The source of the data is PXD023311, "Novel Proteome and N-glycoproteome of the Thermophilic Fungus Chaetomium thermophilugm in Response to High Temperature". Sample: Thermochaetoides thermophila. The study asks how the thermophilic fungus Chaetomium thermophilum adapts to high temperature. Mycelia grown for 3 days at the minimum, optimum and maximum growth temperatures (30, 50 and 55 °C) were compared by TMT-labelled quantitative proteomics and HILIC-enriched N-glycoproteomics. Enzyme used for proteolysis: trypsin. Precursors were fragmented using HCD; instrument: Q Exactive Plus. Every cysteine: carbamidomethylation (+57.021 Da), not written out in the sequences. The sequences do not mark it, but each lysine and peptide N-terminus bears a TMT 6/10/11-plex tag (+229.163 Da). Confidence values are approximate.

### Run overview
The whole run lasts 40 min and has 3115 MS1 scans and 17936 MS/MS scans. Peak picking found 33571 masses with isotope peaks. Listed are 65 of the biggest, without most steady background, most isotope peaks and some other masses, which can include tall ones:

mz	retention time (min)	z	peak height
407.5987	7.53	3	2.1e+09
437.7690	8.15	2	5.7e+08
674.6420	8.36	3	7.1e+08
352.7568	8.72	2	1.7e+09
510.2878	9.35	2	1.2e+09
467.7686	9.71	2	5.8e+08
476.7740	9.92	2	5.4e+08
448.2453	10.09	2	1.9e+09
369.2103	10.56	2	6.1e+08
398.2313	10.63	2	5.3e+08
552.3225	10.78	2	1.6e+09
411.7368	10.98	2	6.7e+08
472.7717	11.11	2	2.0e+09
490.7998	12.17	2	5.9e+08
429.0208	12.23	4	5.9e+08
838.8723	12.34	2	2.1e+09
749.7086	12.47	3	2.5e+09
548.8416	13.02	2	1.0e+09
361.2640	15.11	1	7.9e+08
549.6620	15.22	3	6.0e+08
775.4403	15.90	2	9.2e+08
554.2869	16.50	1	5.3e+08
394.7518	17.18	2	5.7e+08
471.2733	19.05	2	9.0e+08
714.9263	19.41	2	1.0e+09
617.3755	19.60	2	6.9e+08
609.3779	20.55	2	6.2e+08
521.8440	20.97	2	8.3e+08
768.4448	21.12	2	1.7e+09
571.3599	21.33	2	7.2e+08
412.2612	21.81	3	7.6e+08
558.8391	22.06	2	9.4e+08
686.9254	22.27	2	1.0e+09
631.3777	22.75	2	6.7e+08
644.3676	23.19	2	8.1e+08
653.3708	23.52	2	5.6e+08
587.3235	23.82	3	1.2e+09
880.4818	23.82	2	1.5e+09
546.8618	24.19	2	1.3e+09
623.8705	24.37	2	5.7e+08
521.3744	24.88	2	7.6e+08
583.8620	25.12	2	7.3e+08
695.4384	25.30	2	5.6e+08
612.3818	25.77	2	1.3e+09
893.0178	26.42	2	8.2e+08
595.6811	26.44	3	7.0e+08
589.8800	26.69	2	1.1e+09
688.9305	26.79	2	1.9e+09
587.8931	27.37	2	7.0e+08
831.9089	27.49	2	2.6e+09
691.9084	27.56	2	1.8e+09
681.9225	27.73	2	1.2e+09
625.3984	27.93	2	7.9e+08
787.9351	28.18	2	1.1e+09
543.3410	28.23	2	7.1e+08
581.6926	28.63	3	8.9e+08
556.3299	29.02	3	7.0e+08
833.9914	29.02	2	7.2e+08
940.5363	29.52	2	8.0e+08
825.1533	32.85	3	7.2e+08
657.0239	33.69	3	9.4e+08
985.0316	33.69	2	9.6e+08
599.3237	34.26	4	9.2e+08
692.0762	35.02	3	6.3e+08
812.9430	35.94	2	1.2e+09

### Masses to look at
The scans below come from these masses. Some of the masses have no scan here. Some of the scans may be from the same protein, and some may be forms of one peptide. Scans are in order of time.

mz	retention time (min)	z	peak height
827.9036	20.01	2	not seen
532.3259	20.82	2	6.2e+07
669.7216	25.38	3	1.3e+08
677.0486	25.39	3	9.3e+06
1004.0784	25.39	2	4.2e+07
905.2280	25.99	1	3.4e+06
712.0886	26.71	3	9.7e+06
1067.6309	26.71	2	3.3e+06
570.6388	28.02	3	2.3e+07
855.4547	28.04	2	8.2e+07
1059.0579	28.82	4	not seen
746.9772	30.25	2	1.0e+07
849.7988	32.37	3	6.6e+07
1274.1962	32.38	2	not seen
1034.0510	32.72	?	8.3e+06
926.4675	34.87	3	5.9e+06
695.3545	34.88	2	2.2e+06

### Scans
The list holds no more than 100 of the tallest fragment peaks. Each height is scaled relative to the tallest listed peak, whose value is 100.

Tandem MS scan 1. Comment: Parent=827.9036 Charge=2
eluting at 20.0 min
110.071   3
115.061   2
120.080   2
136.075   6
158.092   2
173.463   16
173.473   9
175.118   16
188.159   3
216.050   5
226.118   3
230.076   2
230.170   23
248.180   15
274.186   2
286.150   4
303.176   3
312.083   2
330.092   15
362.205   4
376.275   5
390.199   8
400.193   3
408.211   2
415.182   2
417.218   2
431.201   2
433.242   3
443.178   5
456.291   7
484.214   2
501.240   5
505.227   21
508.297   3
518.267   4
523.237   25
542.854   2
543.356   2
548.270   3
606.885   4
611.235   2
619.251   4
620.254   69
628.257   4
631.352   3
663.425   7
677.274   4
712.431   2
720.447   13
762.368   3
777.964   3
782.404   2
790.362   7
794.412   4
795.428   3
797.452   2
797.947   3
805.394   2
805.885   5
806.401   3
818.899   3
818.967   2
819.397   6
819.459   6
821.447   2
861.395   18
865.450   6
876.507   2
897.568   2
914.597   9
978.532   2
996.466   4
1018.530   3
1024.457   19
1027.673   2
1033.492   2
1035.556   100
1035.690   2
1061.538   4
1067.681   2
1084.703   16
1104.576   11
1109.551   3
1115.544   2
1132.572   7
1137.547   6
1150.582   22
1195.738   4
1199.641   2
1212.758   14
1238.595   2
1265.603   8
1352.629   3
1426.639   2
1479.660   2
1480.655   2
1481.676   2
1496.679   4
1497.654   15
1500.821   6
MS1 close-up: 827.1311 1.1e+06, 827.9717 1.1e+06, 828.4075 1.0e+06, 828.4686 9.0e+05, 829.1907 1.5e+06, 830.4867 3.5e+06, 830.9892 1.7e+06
Putative peptide: CDN(deam)GIAYITNQR
How sure: confident, 99%
Next best: none close
Ion assignments: 136.075: immonium Y, 158.092: y1-NH3, 175.118: y1, 230.170: tag ion, 286.150: y2-NH3, 303.176: y2, 362.205: a1, 390.199: b1, 400.193: y3-NH3, 417.218: y3, 501.240: y4-NH3, 505.227: b2, 518.267: y4, 620.254: b3, 631.352: y5, 677.274: b4, 762.368: a5, 790.362: b5, 794.412: y6, 818.899: parent-H2O++, 819.397: parent-NH3++, 861.395: b6, 865.450: y7, 978.532: y8, 996.466: a7, 1018.530: y9-NH3, 1024.457: b7, 1035.556: y9, 1109.551: a8, 1132.572: y10-H2O, 1137.547: b8, 1150.582: y10, 1238.595: b9, 1265.603: y11, 1352.629: b10

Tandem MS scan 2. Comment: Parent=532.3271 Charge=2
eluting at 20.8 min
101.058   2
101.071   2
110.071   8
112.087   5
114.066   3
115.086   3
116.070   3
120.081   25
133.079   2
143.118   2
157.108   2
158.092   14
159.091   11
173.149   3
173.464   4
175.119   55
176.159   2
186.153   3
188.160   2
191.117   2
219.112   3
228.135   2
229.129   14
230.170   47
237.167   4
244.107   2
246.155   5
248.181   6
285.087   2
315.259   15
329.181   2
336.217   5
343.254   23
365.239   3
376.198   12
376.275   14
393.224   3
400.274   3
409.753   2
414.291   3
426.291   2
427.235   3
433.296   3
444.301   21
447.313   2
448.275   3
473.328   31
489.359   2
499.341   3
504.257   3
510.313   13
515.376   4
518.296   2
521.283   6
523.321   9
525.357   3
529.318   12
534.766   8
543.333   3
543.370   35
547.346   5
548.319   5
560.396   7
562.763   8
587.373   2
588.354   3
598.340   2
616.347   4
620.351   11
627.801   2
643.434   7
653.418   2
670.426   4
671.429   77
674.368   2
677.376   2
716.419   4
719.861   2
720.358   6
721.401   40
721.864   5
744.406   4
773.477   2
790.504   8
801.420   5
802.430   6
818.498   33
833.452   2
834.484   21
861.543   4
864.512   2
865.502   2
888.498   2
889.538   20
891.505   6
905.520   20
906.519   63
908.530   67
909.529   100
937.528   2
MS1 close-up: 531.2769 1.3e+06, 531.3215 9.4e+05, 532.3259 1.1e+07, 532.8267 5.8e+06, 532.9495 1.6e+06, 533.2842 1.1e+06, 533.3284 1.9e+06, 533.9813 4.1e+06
Putative peptide: LTVQFAR
How sure: confident, 99%
Next best: none close
Ion assignments: 101.071: immonium Q, 112.087: immonium R-NH3, 120.081: immonium F, 157.108: y1-H2O, 158.092: y1-NH3, 175.119: y1, 191.117: internal-FA-CO, 219.112: internal-FA, 228.135: internal-VQ, 229.129: y2-NH3, 230.170: tag ion, 246.155: y2, 315.259: a1, 329.181: internal-TVQ, 343.254: b1, 376.198: y3-NH3, 393.224: y3, 426.291: b2-H2O, 444.301: b2, 504.257: y4-NH3, 515.376: a3, 521.283: y4, 523.321: parent-H2O++, 525.357: b3-H2O, 543.370: b3, 620.351: y5, 643.434: a4, 653.418: b4-H2O, 671.429: b4, 721.401: y6, 790.504: a5, 818.498: b5, 861.543: a6, 889.538: b6

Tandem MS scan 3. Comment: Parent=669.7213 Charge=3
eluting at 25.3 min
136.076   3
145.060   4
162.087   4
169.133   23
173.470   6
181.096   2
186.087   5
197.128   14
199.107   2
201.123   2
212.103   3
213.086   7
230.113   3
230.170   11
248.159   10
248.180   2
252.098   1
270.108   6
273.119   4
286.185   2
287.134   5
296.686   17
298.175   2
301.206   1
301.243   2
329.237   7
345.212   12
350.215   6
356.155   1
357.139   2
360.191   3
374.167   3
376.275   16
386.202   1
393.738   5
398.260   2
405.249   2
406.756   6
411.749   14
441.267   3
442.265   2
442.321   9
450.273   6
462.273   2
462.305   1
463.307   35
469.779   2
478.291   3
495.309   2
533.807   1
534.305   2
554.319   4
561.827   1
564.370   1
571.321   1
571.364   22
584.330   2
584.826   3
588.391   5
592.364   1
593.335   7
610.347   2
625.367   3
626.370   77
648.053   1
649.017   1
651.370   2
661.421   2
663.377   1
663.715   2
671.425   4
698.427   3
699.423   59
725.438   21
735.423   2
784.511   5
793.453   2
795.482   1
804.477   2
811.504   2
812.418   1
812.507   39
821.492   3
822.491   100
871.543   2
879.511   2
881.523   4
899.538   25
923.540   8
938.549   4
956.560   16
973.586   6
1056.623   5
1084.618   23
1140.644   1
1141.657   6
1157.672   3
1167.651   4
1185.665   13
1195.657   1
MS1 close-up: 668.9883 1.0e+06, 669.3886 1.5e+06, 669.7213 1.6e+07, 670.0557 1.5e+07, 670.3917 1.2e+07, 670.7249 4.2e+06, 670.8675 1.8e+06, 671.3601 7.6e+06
Putative peptide: VLEQLSGQTPVYSK
How sure: confident, 99%
Next best: none close
Ion assignments: 136.076: immonium Y, 145.060: internal-SG, 169.133: internal-PV-CO, 181.096: internal-TP-H2O, 186.087: internal-GQ, 197.128: internal-PV, 199.107: internal-TP, 201.123: internal-LS, 212.103: internal-QT-H2O, 230.113: internal-QT, 230.170: tag ion, 273.119: internal-SGQ, 287.134: internal-GQT, 298.175: internal-TPV, 301.243: a1, 329.237: b1, 360.191: internal-PVY, 374.167: internal-SGQT, 376.275: y1, 386.202: internal-QLSG, 411.749: y5++, 442.321: b2, 462.273: y6++, 463.307: y2, 571.364: b3, 626.370: y3, 663.715: parent-H2O+++, 671.425: a4, 699.423: b4, 725.438: y4, 784.511: a5, 795.482: b5-NH3, 804.477: y5-H2O, 812.507: b5, 822.491: y5, 871.543: a6, 881.523: b6-H2O, 899.538: b6, 923.540: y6, 938.549: b7-H2O, 956.560: b7, 1056.623: a8, 1084.618: b8, 1157.672: a9, 1167.651: b9-H2O, 1185.665: b9, 1195.657: y9

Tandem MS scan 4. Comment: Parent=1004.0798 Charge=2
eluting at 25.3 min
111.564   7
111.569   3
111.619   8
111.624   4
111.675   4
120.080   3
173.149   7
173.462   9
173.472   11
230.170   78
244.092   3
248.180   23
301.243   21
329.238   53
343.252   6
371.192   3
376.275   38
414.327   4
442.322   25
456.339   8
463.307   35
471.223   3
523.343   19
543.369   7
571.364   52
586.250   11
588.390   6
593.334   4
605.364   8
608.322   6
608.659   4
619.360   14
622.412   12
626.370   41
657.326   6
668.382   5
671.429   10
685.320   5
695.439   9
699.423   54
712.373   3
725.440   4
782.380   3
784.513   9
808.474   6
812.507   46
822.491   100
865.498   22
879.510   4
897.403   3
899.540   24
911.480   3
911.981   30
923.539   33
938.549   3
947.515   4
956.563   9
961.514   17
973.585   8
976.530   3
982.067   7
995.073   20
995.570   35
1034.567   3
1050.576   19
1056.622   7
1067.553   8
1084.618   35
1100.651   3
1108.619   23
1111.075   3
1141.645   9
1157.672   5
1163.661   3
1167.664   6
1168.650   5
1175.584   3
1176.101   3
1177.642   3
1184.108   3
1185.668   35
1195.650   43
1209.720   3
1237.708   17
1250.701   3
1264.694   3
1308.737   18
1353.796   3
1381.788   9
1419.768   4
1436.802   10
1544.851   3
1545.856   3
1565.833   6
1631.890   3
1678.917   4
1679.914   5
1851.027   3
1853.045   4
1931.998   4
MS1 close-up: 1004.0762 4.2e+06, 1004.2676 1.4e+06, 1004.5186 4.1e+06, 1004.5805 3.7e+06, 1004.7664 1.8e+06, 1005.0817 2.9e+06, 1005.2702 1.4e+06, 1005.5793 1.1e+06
The same neutral mass as scan 3, in a different charge state and at about the same time. The peaks in common include that scan's b9, y1, y2, y3, y4, y5, y6 and y9.
Putative peptide: VLEQLSGQTPVYSK
How sure: confident, 99%
Next best: none close
Ion assignments: 230.170: tag ion, 301.243: a1, 329.238: b1, 371.192: internal-LEQ, 376.275: y1, 414.327: a2, 442.322: b2, 463.307: y2, 543.369: a3, 571.364: b3, 626.370: y3, 671.429: a4, 699.423: b4, 725.440: y4, 784.513: a5, 812.507: b5, 822.491: y5, 899.540: b6, 923.539: y6, 938.549: b7-H2O, 956.563: b7, 995.073: parent-H2O++, 995.570: parent-NH3++, 1034.567: y7-NH3, 1056.622: a8, 1084.618: b8, 1108.619: y8, 1157.672: a9, 1167.664: b9-H2O, 1168.650: b9-NH3, 1177.642: y9-H2O, 1185.668: b9, 1195.650: y9, 1308.737: y10, 1353.796: a11, 1381.788: b11, 1419.768: y11-NH3, 1436.802: y11, 1544.851: b12, 1545.856: b12 isotope, 1565.833: y12, 1631.890: b13, 1678.917: y13, 1679.914: y13 isotope

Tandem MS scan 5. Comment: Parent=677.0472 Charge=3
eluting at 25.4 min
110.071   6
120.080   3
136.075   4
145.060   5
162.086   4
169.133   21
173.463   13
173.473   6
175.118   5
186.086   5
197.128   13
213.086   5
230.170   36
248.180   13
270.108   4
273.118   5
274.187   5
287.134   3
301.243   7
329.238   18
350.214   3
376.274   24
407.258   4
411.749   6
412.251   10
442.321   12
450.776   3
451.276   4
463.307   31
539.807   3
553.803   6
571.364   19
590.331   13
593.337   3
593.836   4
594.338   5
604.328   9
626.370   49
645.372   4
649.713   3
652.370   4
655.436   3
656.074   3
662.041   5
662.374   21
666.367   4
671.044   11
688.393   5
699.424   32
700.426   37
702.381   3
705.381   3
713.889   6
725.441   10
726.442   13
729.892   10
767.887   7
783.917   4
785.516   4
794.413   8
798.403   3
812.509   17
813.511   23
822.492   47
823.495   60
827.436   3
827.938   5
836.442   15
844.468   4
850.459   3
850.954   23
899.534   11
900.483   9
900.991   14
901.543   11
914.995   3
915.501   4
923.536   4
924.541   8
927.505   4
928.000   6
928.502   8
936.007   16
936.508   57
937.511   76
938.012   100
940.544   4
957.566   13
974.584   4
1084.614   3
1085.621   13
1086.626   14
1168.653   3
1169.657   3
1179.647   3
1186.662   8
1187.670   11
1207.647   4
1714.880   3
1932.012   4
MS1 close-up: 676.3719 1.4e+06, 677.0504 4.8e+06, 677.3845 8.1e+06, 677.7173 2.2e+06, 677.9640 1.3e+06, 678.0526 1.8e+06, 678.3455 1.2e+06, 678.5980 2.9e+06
Putative peptide: no confident match

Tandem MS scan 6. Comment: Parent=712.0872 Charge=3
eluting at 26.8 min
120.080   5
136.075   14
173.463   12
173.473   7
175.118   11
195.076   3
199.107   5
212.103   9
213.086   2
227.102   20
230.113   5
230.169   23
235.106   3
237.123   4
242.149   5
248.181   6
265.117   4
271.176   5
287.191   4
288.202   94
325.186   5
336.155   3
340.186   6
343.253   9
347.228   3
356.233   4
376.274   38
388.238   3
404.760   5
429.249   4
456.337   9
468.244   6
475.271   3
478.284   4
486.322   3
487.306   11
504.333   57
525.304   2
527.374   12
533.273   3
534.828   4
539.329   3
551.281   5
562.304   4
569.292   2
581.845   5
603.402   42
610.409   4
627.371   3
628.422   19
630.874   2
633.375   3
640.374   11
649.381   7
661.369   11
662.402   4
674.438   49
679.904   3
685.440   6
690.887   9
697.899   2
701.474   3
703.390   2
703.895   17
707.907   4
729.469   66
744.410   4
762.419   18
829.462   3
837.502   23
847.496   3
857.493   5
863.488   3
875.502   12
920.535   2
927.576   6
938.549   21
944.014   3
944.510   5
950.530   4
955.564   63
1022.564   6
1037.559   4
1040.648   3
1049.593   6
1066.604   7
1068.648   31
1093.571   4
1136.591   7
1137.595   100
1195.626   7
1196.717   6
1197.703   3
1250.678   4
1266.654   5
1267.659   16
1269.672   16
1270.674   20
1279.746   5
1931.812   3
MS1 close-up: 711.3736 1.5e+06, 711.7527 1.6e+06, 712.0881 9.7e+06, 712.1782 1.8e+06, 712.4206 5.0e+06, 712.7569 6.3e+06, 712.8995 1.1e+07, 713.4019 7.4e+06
Putative peptide: LIATTPELQTYAVQK
How sure: confident, 99%
Next best: none close
Ion assignments: 136.075: immonium Y, 199.107: internal-TP, 212.103: internal-QT-H2O, 227.102: internal-PE, 230.113: internal-QT, 230.169: tag ion, 235.106: internal-YA, 237.123: internal-TY-CO, 242.149: internal-LQ, 265.117: internal-TY, 336.155: internal-TYA, 340.186: internal-PEL, 343.253: b1, 376.274: y1, 456.337: b2, 468.244: internal-PELQ, 486.322: y2-H2O, 487.306: y2-NH3, 504.333: y2, 527.374: b3, 569.292: internal-PELQT, 603.402: y3, 610.409: b4-H2O, 628.422: b4, 674.438: y4, 701.474: a5, 703.390: y10++, 729.469: b5, 837.502: y5, 920.535: y6-H2O, 927.576: a7, 938.549: y6, 955.564: b7, 1040.648: a8, 1066.604: y7, 1068.648: b8, 1196.717: b9, 1279.746: b10-H2O
Likely also present: GTSSVTIFDLR [z=2] - 175.118: y1, 288.202: y2, 388.238: b2, 475.271: b3, 562.304: b4, 661.369: b5, 762.419: b6, 875.502: b7, 950.530: y8, 1022.564: b8, 1037.559: y9, 1137.595: b9, 1250.678: b10

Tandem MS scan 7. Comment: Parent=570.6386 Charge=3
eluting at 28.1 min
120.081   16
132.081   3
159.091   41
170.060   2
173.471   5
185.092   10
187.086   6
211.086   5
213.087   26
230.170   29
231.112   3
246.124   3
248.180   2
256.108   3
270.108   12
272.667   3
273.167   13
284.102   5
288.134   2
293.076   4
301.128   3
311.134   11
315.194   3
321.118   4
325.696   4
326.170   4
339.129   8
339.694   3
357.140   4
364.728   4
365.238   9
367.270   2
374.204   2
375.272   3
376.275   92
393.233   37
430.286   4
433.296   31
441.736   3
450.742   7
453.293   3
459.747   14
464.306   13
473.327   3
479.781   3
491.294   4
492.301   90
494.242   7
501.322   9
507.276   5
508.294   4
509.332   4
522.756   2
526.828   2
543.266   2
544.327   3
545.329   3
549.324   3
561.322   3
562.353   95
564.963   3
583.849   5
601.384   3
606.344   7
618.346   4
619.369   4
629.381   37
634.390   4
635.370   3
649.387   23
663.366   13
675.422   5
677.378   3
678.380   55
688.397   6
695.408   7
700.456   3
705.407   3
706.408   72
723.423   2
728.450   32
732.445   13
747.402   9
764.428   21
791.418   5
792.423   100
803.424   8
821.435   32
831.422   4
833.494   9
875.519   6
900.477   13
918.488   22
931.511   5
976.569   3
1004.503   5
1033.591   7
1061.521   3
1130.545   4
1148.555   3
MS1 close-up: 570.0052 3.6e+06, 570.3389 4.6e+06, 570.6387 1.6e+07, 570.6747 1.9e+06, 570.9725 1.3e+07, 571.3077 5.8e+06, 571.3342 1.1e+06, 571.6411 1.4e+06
Putative peptide: YVWNPDGSWK
How sure: confident, 99%
Next best: none close
Ion assignments: 159.091: immonium W, 185.092: internal-PD-CO, 213.087: internal-PD, 230.170: tag ion, 270.108: internal-PDG, 273.167: y2-NH3++, 301.128: internal-WN, 357.140: internal-PDGS, 365.238: a1, 376.275: y1, 393.233: b1, 450.742: y6-H2O++, 459.747: y6++, 464.306: a2, 492.301: b2, 545.329: y2-NH3, 562.353: y2, 564.963: parent-NH3+++, 649.387: y3, 678.380: b3, 688.397: y4-H2O, 706.408: y4, 764.428: a4, 792.423: b4, 803.424: y5-H2O, 821.435: y5, 900.477: y6-H2O, 918.488: y6, 1004.503: b6, 1061.521: b7, 1130.545: b8-H2O, 1148.555: b8

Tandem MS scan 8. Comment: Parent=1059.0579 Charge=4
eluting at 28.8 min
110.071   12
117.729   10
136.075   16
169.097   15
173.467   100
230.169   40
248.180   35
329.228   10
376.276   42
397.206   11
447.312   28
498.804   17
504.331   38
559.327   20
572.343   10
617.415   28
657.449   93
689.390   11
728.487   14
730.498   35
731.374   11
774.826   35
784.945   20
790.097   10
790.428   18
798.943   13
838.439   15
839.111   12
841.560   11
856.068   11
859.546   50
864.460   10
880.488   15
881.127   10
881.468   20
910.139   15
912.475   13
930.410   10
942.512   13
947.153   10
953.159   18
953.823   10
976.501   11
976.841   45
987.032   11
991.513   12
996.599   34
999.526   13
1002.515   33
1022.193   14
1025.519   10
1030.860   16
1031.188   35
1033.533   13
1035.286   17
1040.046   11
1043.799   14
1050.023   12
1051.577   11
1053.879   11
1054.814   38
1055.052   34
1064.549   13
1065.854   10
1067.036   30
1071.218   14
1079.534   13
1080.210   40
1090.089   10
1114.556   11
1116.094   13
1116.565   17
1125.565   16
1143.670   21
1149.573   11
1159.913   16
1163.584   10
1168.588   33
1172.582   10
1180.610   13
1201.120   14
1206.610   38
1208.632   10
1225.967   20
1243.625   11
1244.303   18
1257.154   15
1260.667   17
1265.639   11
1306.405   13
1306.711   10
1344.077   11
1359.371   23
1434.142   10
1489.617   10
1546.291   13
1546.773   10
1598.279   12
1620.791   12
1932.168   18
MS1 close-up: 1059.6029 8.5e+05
Putative peptide: TIDGDAESLRKDEDEPGILQSQAYFHELIQK
How sure: confident, 99%
Next best: none close
Ion assignments: 110.071: immonium H, 136.075: immonium Y, 230.169: tag ion, 376.276: y1, 397.206: internal-EPGI, 498.804: y6++, 504.331: y2, 559.327: b3, 572.343: y7++, 617.415: y3, 689.390: y9++, 730.498: y4, 731.374: b5, 838.439: b19+++, 859.546: y5, 880.488: b12++, 881.127: b20+++, 881.468: b20+++ isotope, 910.139: b21+++, 976.501: b23+++, 996.599: y6, 1002.515: b14++, 1030.860: b24+++, 1031.188: b24+++ isotope, 1054.814: parent-NH3++++, 1067.036: b15++, 1125.565: b26+++, 1143.670: y7, 1168.588: b27+++, 1257.154: b19++

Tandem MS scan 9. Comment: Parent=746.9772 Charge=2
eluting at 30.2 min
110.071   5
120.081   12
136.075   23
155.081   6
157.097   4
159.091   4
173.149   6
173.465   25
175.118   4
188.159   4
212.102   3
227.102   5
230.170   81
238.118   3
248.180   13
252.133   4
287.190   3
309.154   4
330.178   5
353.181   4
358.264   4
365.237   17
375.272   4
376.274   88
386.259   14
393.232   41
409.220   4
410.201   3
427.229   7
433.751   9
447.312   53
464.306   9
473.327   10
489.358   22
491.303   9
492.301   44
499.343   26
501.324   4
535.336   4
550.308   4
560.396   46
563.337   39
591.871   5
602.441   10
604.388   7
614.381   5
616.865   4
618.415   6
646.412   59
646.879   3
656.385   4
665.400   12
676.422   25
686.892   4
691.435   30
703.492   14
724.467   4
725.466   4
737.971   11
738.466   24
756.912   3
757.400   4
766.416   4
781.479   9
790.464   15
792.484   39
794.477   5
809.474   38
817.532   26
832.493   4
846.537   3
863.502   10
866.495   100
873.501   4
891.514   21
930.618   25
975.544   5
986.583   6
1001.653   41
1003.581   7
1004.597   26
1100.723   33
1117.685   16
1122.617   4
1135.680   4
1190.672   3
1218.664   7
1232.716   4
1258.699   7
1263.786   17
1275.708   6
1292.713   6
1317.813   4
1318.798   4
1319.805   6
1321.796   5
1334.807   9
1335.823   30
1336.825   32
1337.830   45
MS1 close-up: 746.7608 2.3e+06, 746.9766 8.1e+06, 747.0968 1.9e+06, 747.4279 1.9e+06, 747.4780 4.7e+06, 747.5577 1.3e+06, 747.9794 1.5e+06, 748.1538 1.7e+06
Putative peptide: YVALNTLLK
How sure: confident, 99%
Next best: none close
Ion assignments: 136.075: immonium Y, 230.170: tag ion, 358.264: y1-H2O, 365.237: a1, 376.274: y1, 393.232: b1, 464.306: a2, 489.358: y2, 492.301: b2, 501.324: y7++, 563.337: b3, 602.441: y3, 676.422: b4, 703.492: y4, 737.971: parent-H2O++, 738.466: parent-NH3++, 790.464: b5, 817.532: y5, 873.501: b6-H2O, 891.514: b6, 930.618: y6, 986.583: b7-H2O, 1001.653: y7, 1004.597: b7, 1100.723: y8, 1117.685: b8

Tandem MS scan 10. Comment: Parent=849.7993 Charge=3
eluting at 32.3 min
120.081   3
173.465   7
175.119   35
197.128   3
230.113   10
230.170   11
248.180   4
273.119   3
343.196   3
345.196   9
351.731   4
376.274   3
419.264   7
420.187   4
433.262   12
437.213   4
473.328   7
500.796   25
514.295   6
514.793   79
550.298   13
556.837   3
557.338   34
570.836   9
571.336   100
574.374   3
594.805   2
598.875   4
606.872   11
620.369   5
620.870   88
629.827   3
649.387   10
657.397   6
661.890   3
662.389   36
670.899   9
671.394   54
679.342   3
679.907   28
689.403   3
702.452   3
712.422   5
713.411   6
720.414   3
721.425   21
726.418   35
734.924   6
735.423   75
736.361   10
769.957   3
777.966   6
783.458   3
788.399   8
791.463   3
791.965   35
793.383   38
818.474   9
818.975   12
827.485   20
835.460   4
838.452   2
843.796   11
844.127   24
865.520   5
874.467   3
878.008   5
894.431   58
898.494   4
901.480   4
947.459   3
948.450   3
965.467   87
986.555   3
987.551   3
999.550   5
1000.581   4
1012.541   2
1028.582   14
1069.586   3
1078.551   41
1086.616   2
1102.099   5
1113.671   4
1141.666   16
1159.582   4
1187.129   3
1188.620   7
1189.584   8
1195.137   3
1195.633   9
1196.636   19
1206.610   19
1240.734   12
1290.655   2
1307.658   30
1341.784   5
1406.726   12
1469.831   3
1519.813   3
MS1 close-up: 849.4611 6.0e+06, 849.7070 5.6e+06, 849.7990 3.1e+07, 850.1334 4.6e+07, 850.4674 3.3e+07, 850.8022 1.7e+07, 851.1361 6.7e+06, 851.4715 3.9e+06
Putative peptide: DKYYIVTQLATGGELFDR
How sure: confident, 99%
Next best: none close
Ion assignments: 120.081: immonium F, 175.119: y1, 230.113: internal-TQ, 230.170: tag ion, 273.119: y2-NH3, 343.196: internal-TQL, 345.196: b1, 351.731: b2++, 420.187: y3-NH3, 433.262: b3++, 437.213: y3, 514.793: b4++, 550.298: y4, 571.336: b5++, 594.805: y11-H2O++, 620.870: b6++, 662.389: b7-H2O++, 671.394: b7++, 679.342: y5, 702.452: b2, 726.418: b8-H2O++, 735.423: b8++, 736.361: y6, 783.458: b9-NH3++, 791.965: b9++, 793.383: y7, 818.474: b10-H2O++, 818.975: b10-NH3++, 827.485: b10++, 843.796: parent-H2O+++, 844.127: parent-NH3+++, 865.520: b3, 878.008: b11++, 894.431: y8, 947.459: y9-H2O, 965.467: y9, 999.550: b14++, 1000.581: a4, 1028.582: b4, 1078.551: y10, 1102.099: y17++, 1113.671: a5, 1141.666: b5, 1187.129: b17++, 1189.584: y11-NH3, 1206.610: y11, 1240.734: b6, 1307.658: y12, 1341.784: b7, 1406.726: y13, 1469.831: b8, 1519.813: y14

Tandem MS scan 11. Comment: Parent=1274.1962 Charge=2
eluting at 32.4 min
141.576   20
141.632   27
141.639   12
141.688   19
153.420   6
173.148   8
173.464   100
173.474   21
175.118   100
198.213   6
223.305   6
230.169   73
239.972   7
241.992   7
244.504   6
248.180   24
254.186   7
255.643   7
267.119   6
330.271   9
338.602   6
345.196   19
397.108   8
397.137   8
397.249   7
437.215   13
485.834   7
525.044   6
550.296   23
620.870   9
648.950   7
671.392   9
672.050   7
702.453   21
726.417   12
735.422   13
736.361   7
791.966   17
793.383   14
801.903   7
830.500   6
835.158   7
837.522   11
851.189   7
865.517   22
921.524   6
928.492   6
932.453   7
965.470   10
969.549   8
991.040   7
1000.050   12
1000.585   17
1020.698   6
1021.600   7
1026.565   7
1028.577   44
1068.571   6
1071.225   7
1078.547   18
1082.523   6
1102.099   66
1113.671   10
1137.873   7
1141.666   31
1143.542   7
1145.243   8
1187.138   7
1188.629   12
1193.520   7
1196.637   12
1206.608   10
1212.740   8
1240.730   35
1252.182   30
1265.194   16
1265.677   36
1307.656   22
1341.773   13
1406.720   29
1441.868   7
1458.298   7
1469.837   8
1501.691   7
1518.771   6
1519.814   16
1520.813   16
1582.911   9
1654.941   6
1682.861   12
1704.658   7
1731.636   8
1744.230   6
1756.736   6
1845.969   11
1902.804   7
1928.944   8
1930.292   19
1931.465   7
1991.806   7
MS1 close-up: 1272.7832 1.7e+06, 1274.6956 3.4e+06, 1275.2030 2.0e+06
The same neutral mass as scan 10, at another charge and at about the same time. Recurring here: that scan's y7, y9, y10, y11, y12, y13, y14 and y17++.
Putative peptide: DKYYIVTQLATGGELFDR
How sure: confident, 99%
Next best: none close
Ion assignments: 175.118: y1, 230.169: tag ion, 345.196: b1, 437.215: y3, 550.296: y4, 702.453: b2, 736.361: y6, 791.966: b9++, 793.383: y7, 837.522: a3, 865.517: b3, 965.470: y9, 991.040: b14-NH3++, 1000.585: a4, 1028.577: b4, 1078.547: y10, 1102.099: y17++, 1113.671: a5, 1141.666: b5, 1187.138: b17++, 1206.608: y11, 1212.740: a6, 1240.730: b6, 1265.194: parent-H2O++, 1265.677: parent-NH3++, 1307.656: y12, 1341.773: b7, 1406.720: y13, 1469.837: b8, 1519.814: y14, 1520.813: y14 isotope, 1582.911: b9, 1682.861: y15

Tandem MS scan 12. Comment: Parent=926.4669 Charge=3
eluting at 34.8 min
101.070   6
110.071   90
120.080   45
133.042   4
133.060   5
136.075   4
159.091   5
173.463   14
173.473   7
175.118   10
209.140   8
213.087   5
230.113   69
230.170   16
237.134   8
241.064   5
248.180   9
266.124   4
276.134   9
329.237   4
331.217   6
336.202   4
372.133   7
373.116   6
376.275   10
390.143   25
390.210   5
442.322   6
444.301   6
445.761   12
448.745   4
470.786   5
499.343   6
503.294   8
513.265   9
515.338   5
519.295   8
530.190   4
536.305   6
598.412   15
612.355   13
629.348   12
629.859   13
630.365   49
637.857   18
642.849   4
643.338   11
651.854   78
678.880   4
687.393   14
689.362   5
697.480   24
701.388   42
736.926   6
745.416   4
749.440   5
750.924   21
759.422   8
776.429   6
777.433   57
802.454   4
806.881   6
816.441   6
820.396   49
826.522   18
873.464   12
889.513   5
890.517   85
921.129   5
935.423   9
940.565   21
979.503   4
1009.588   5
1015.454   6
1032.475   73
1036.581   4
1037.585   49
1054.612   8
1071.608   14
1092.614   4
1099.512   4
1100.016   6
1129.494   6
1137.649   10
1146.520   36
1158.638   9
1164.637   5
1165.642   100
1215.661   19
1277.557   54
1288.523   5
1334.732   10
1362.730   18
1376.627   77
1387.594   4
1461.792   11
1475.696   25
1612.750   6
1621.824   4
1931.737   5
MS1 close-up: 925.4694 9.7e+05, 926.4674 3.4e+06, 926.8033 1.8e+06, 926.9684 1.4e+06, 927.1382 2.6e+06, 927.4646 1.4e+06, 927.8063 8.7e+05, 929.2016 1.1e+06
Putative peptide: TIADFLFQHVVMNPDMGEIQSR
How sure: confident, 99%
Next best: none close
Ion assignments: 101.070: immonium Q, 110.071: immonium H, 120.080: immonium F, 175.118: y1, 209.140: internal-HV-CO, 213.087: internal-PD, 230.170: tag ion, 237.134: internal-HV, 266.124: internal-QH, 276.134: internal-FQ, 331.217: b1, 336.202: internal-HVV, 390.210: y3, 444.301: b2, 503.294: y4, 515.338: b3, 530.190: internal-PDMGE, 612.355: b4-H2O, 630.365: b4, 642.849: b9-H2O++, 643.338: b9-NH3++, 651.854: b9++, 689.362: y6, 701.388: b10++, 749.440: a5, 750.924: b11++, 759.422: b5-H2O, 777.433: b5, 806.881: y14++, 816.441: b12++, 820.396: y7, 873.464: b13++, 890.517: b6, 935.423: y8, 979.503: b15++, 1009.588: a7, 1015.454: y9-NH3, 1032.475: y9, 1037.585: b7, 1129.494: y10-NH3, 1137.649: a8, 1146.520: y10, 1165.642: b8, 1277.557: y11, 1376.627: y12, 1475.696: y13, 1612.750: y14

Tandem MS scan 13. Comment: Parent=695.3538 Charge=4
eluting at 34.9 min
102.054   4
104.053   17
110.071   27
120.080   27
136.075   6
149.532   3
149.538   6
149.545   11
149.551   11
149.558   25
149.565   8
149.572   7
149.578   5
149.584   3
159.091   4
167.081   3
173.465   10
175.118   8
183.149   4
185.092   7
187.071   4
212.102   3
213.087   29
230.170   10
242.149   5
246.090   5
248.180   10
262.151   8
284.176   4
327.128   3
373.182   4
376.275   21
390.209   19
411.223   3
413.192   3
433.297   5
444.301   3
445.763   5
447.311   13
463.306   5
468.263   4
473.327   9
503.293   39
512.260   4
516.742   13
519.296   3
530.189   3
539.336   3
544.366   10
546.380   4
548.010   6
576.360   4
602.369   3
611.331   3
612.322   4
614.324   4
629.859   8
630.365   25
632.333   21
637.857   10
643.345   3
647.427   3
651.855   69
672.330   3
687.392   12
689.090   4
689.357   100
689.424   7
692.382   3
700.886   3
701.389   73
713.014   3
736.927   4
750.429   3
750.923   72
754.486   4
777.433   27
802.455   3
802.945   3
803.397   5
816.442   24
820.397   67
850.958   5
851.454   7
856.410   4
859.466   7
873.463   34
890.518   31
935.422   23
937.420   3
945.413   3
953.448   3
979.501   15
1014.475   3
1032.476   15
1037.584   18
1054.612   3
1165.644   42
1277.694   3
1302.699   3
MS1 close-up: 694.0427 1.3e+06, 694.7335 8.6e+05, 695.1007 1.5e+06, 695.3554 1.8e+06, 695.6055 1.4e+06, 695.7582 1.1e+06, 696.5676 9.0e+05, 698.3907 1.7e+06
Putative peptide: TIADFLFQHVVMNPDMGEIQSR picked at isotope +1
How sure: confident, 99%
Next best: none close
Ion assignments: 102.054: immonium E, 104.053: immonium M, 110.071: immonium H, 120.080: immonium F, 175.118: y1, 185.092: internal-PD-CO, 187.071: internal-AD, 212.102: internal-NP, 213.087: internal-PD, 230.170: tag ion, 242.149: internal-IQ, 246.090: internal-MN, 262.151: y2, 327.128: internal-NPD, 373.182: y3-NH3, 390.209: y3, 413.192: internal-FQH, 444.301: b2, 503.293: y4, 512.260: internal-FQHV, 516.742: y9++, 530.189: internal-PDMGE, 602.369: a4, 614.324: y5-H2O, 630.365: b4, 632.333: y5, 643.345: b9-NH3++, 651.855: b9++, 672.330: y6-NH3, 689.357: y6, 692.382: b10-H2O++, 701.389: b10++, 750.923: b11++, 777.433: b5, 816.442: b12++, 820.397: y7, 873.463: b13++, 890.518: b6, 935.422: y8, 979.501: b15++, 1014.475: y9-H2O, 1032.476: y9, 1037.584: b7, 1165.644: b8, 1302.699: b9

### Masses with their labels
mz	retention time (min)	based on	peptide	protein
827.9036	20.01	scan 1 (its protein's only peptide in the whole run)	CDN(deam)GIAYITNQR	Uncharacterized protein (G0SA25) (rests on one peptide)
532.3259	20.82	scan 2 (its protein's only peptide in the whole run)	LTVQFAR	Splicing factor srp2-like protein (G0S8X5) (rests on one peptide)
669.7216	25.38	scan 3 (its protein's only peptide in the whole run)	VLEQLSGQTPVYSK	HT_0072970 (rests on one peptide)
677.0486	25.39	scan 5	unlabelled	-
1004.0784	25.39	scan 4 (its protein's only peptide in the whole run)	VLEQLSGQTPVYSK	HT_0072970 (rests on one peptide)
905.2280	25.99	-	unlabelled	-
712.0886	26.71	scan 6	LIATTPELQTYAVQK	AP-1 complex subunit gamma (G0SGW9)
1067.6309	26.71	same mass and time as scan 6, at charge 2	LIATTPELQTYAVQK	AP-1 complex subunit gamma (G0SGW9)
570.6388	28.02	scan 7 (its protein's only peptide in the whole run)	YVWNPDGSWK	Rhodanese domain-containing protein (G0SFT0) (rests on one peptide)
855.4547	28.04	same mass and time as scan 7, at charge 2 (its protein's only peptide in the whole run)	YVWNPDGSWK	Rhodanese domain-containing protein (G0SFT0) (rests on one peptide)
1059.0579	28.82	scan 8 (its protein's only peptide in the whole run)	TIDGDAESLRKDEDEPGILQSQAYFHELIQK	Acyl-protein thioesterase 1 (G0S154) (rests on one peptide)
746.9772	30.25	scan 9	YVALNTLLK	AP-1 complex subunit gamma (G0SGW9)
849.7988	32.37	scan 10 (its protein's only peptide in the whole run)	DKYYIVTQLATGGELFDR	calcium/calmodulin-dependent protein kinase (G0SCM6) (rests on one peptide)
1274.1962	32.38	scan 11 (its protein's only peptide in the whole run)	DKYYIVTQLATGGELFDR	calcium/calmodulin-dependent protein kinase (G0SCM6) (rests on one peptide)
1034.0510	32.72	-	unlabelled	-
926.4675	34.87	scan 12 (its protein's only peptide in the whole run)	TIADFLFQHVVMNPDMGEIQSR	mRNA-capping enzyme subunit beta (G0S2R4) (rests on one peptide)
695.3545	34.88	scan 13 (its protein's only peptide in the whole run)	TIADFLFQHVVMNPDMGEIQSR picked at isotope +1	mRNA-capping enzyme subunit beta (G0S2R4) (rests on one peptide)

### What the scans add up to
- Scans 6 and 9: 2 peptides of AP-1 complex subunit gamma (CTHT_0067850, G0SGW9, Chaetomium thermophilum). These scans cover residues 331-339 and 449-463 of its 854 residues.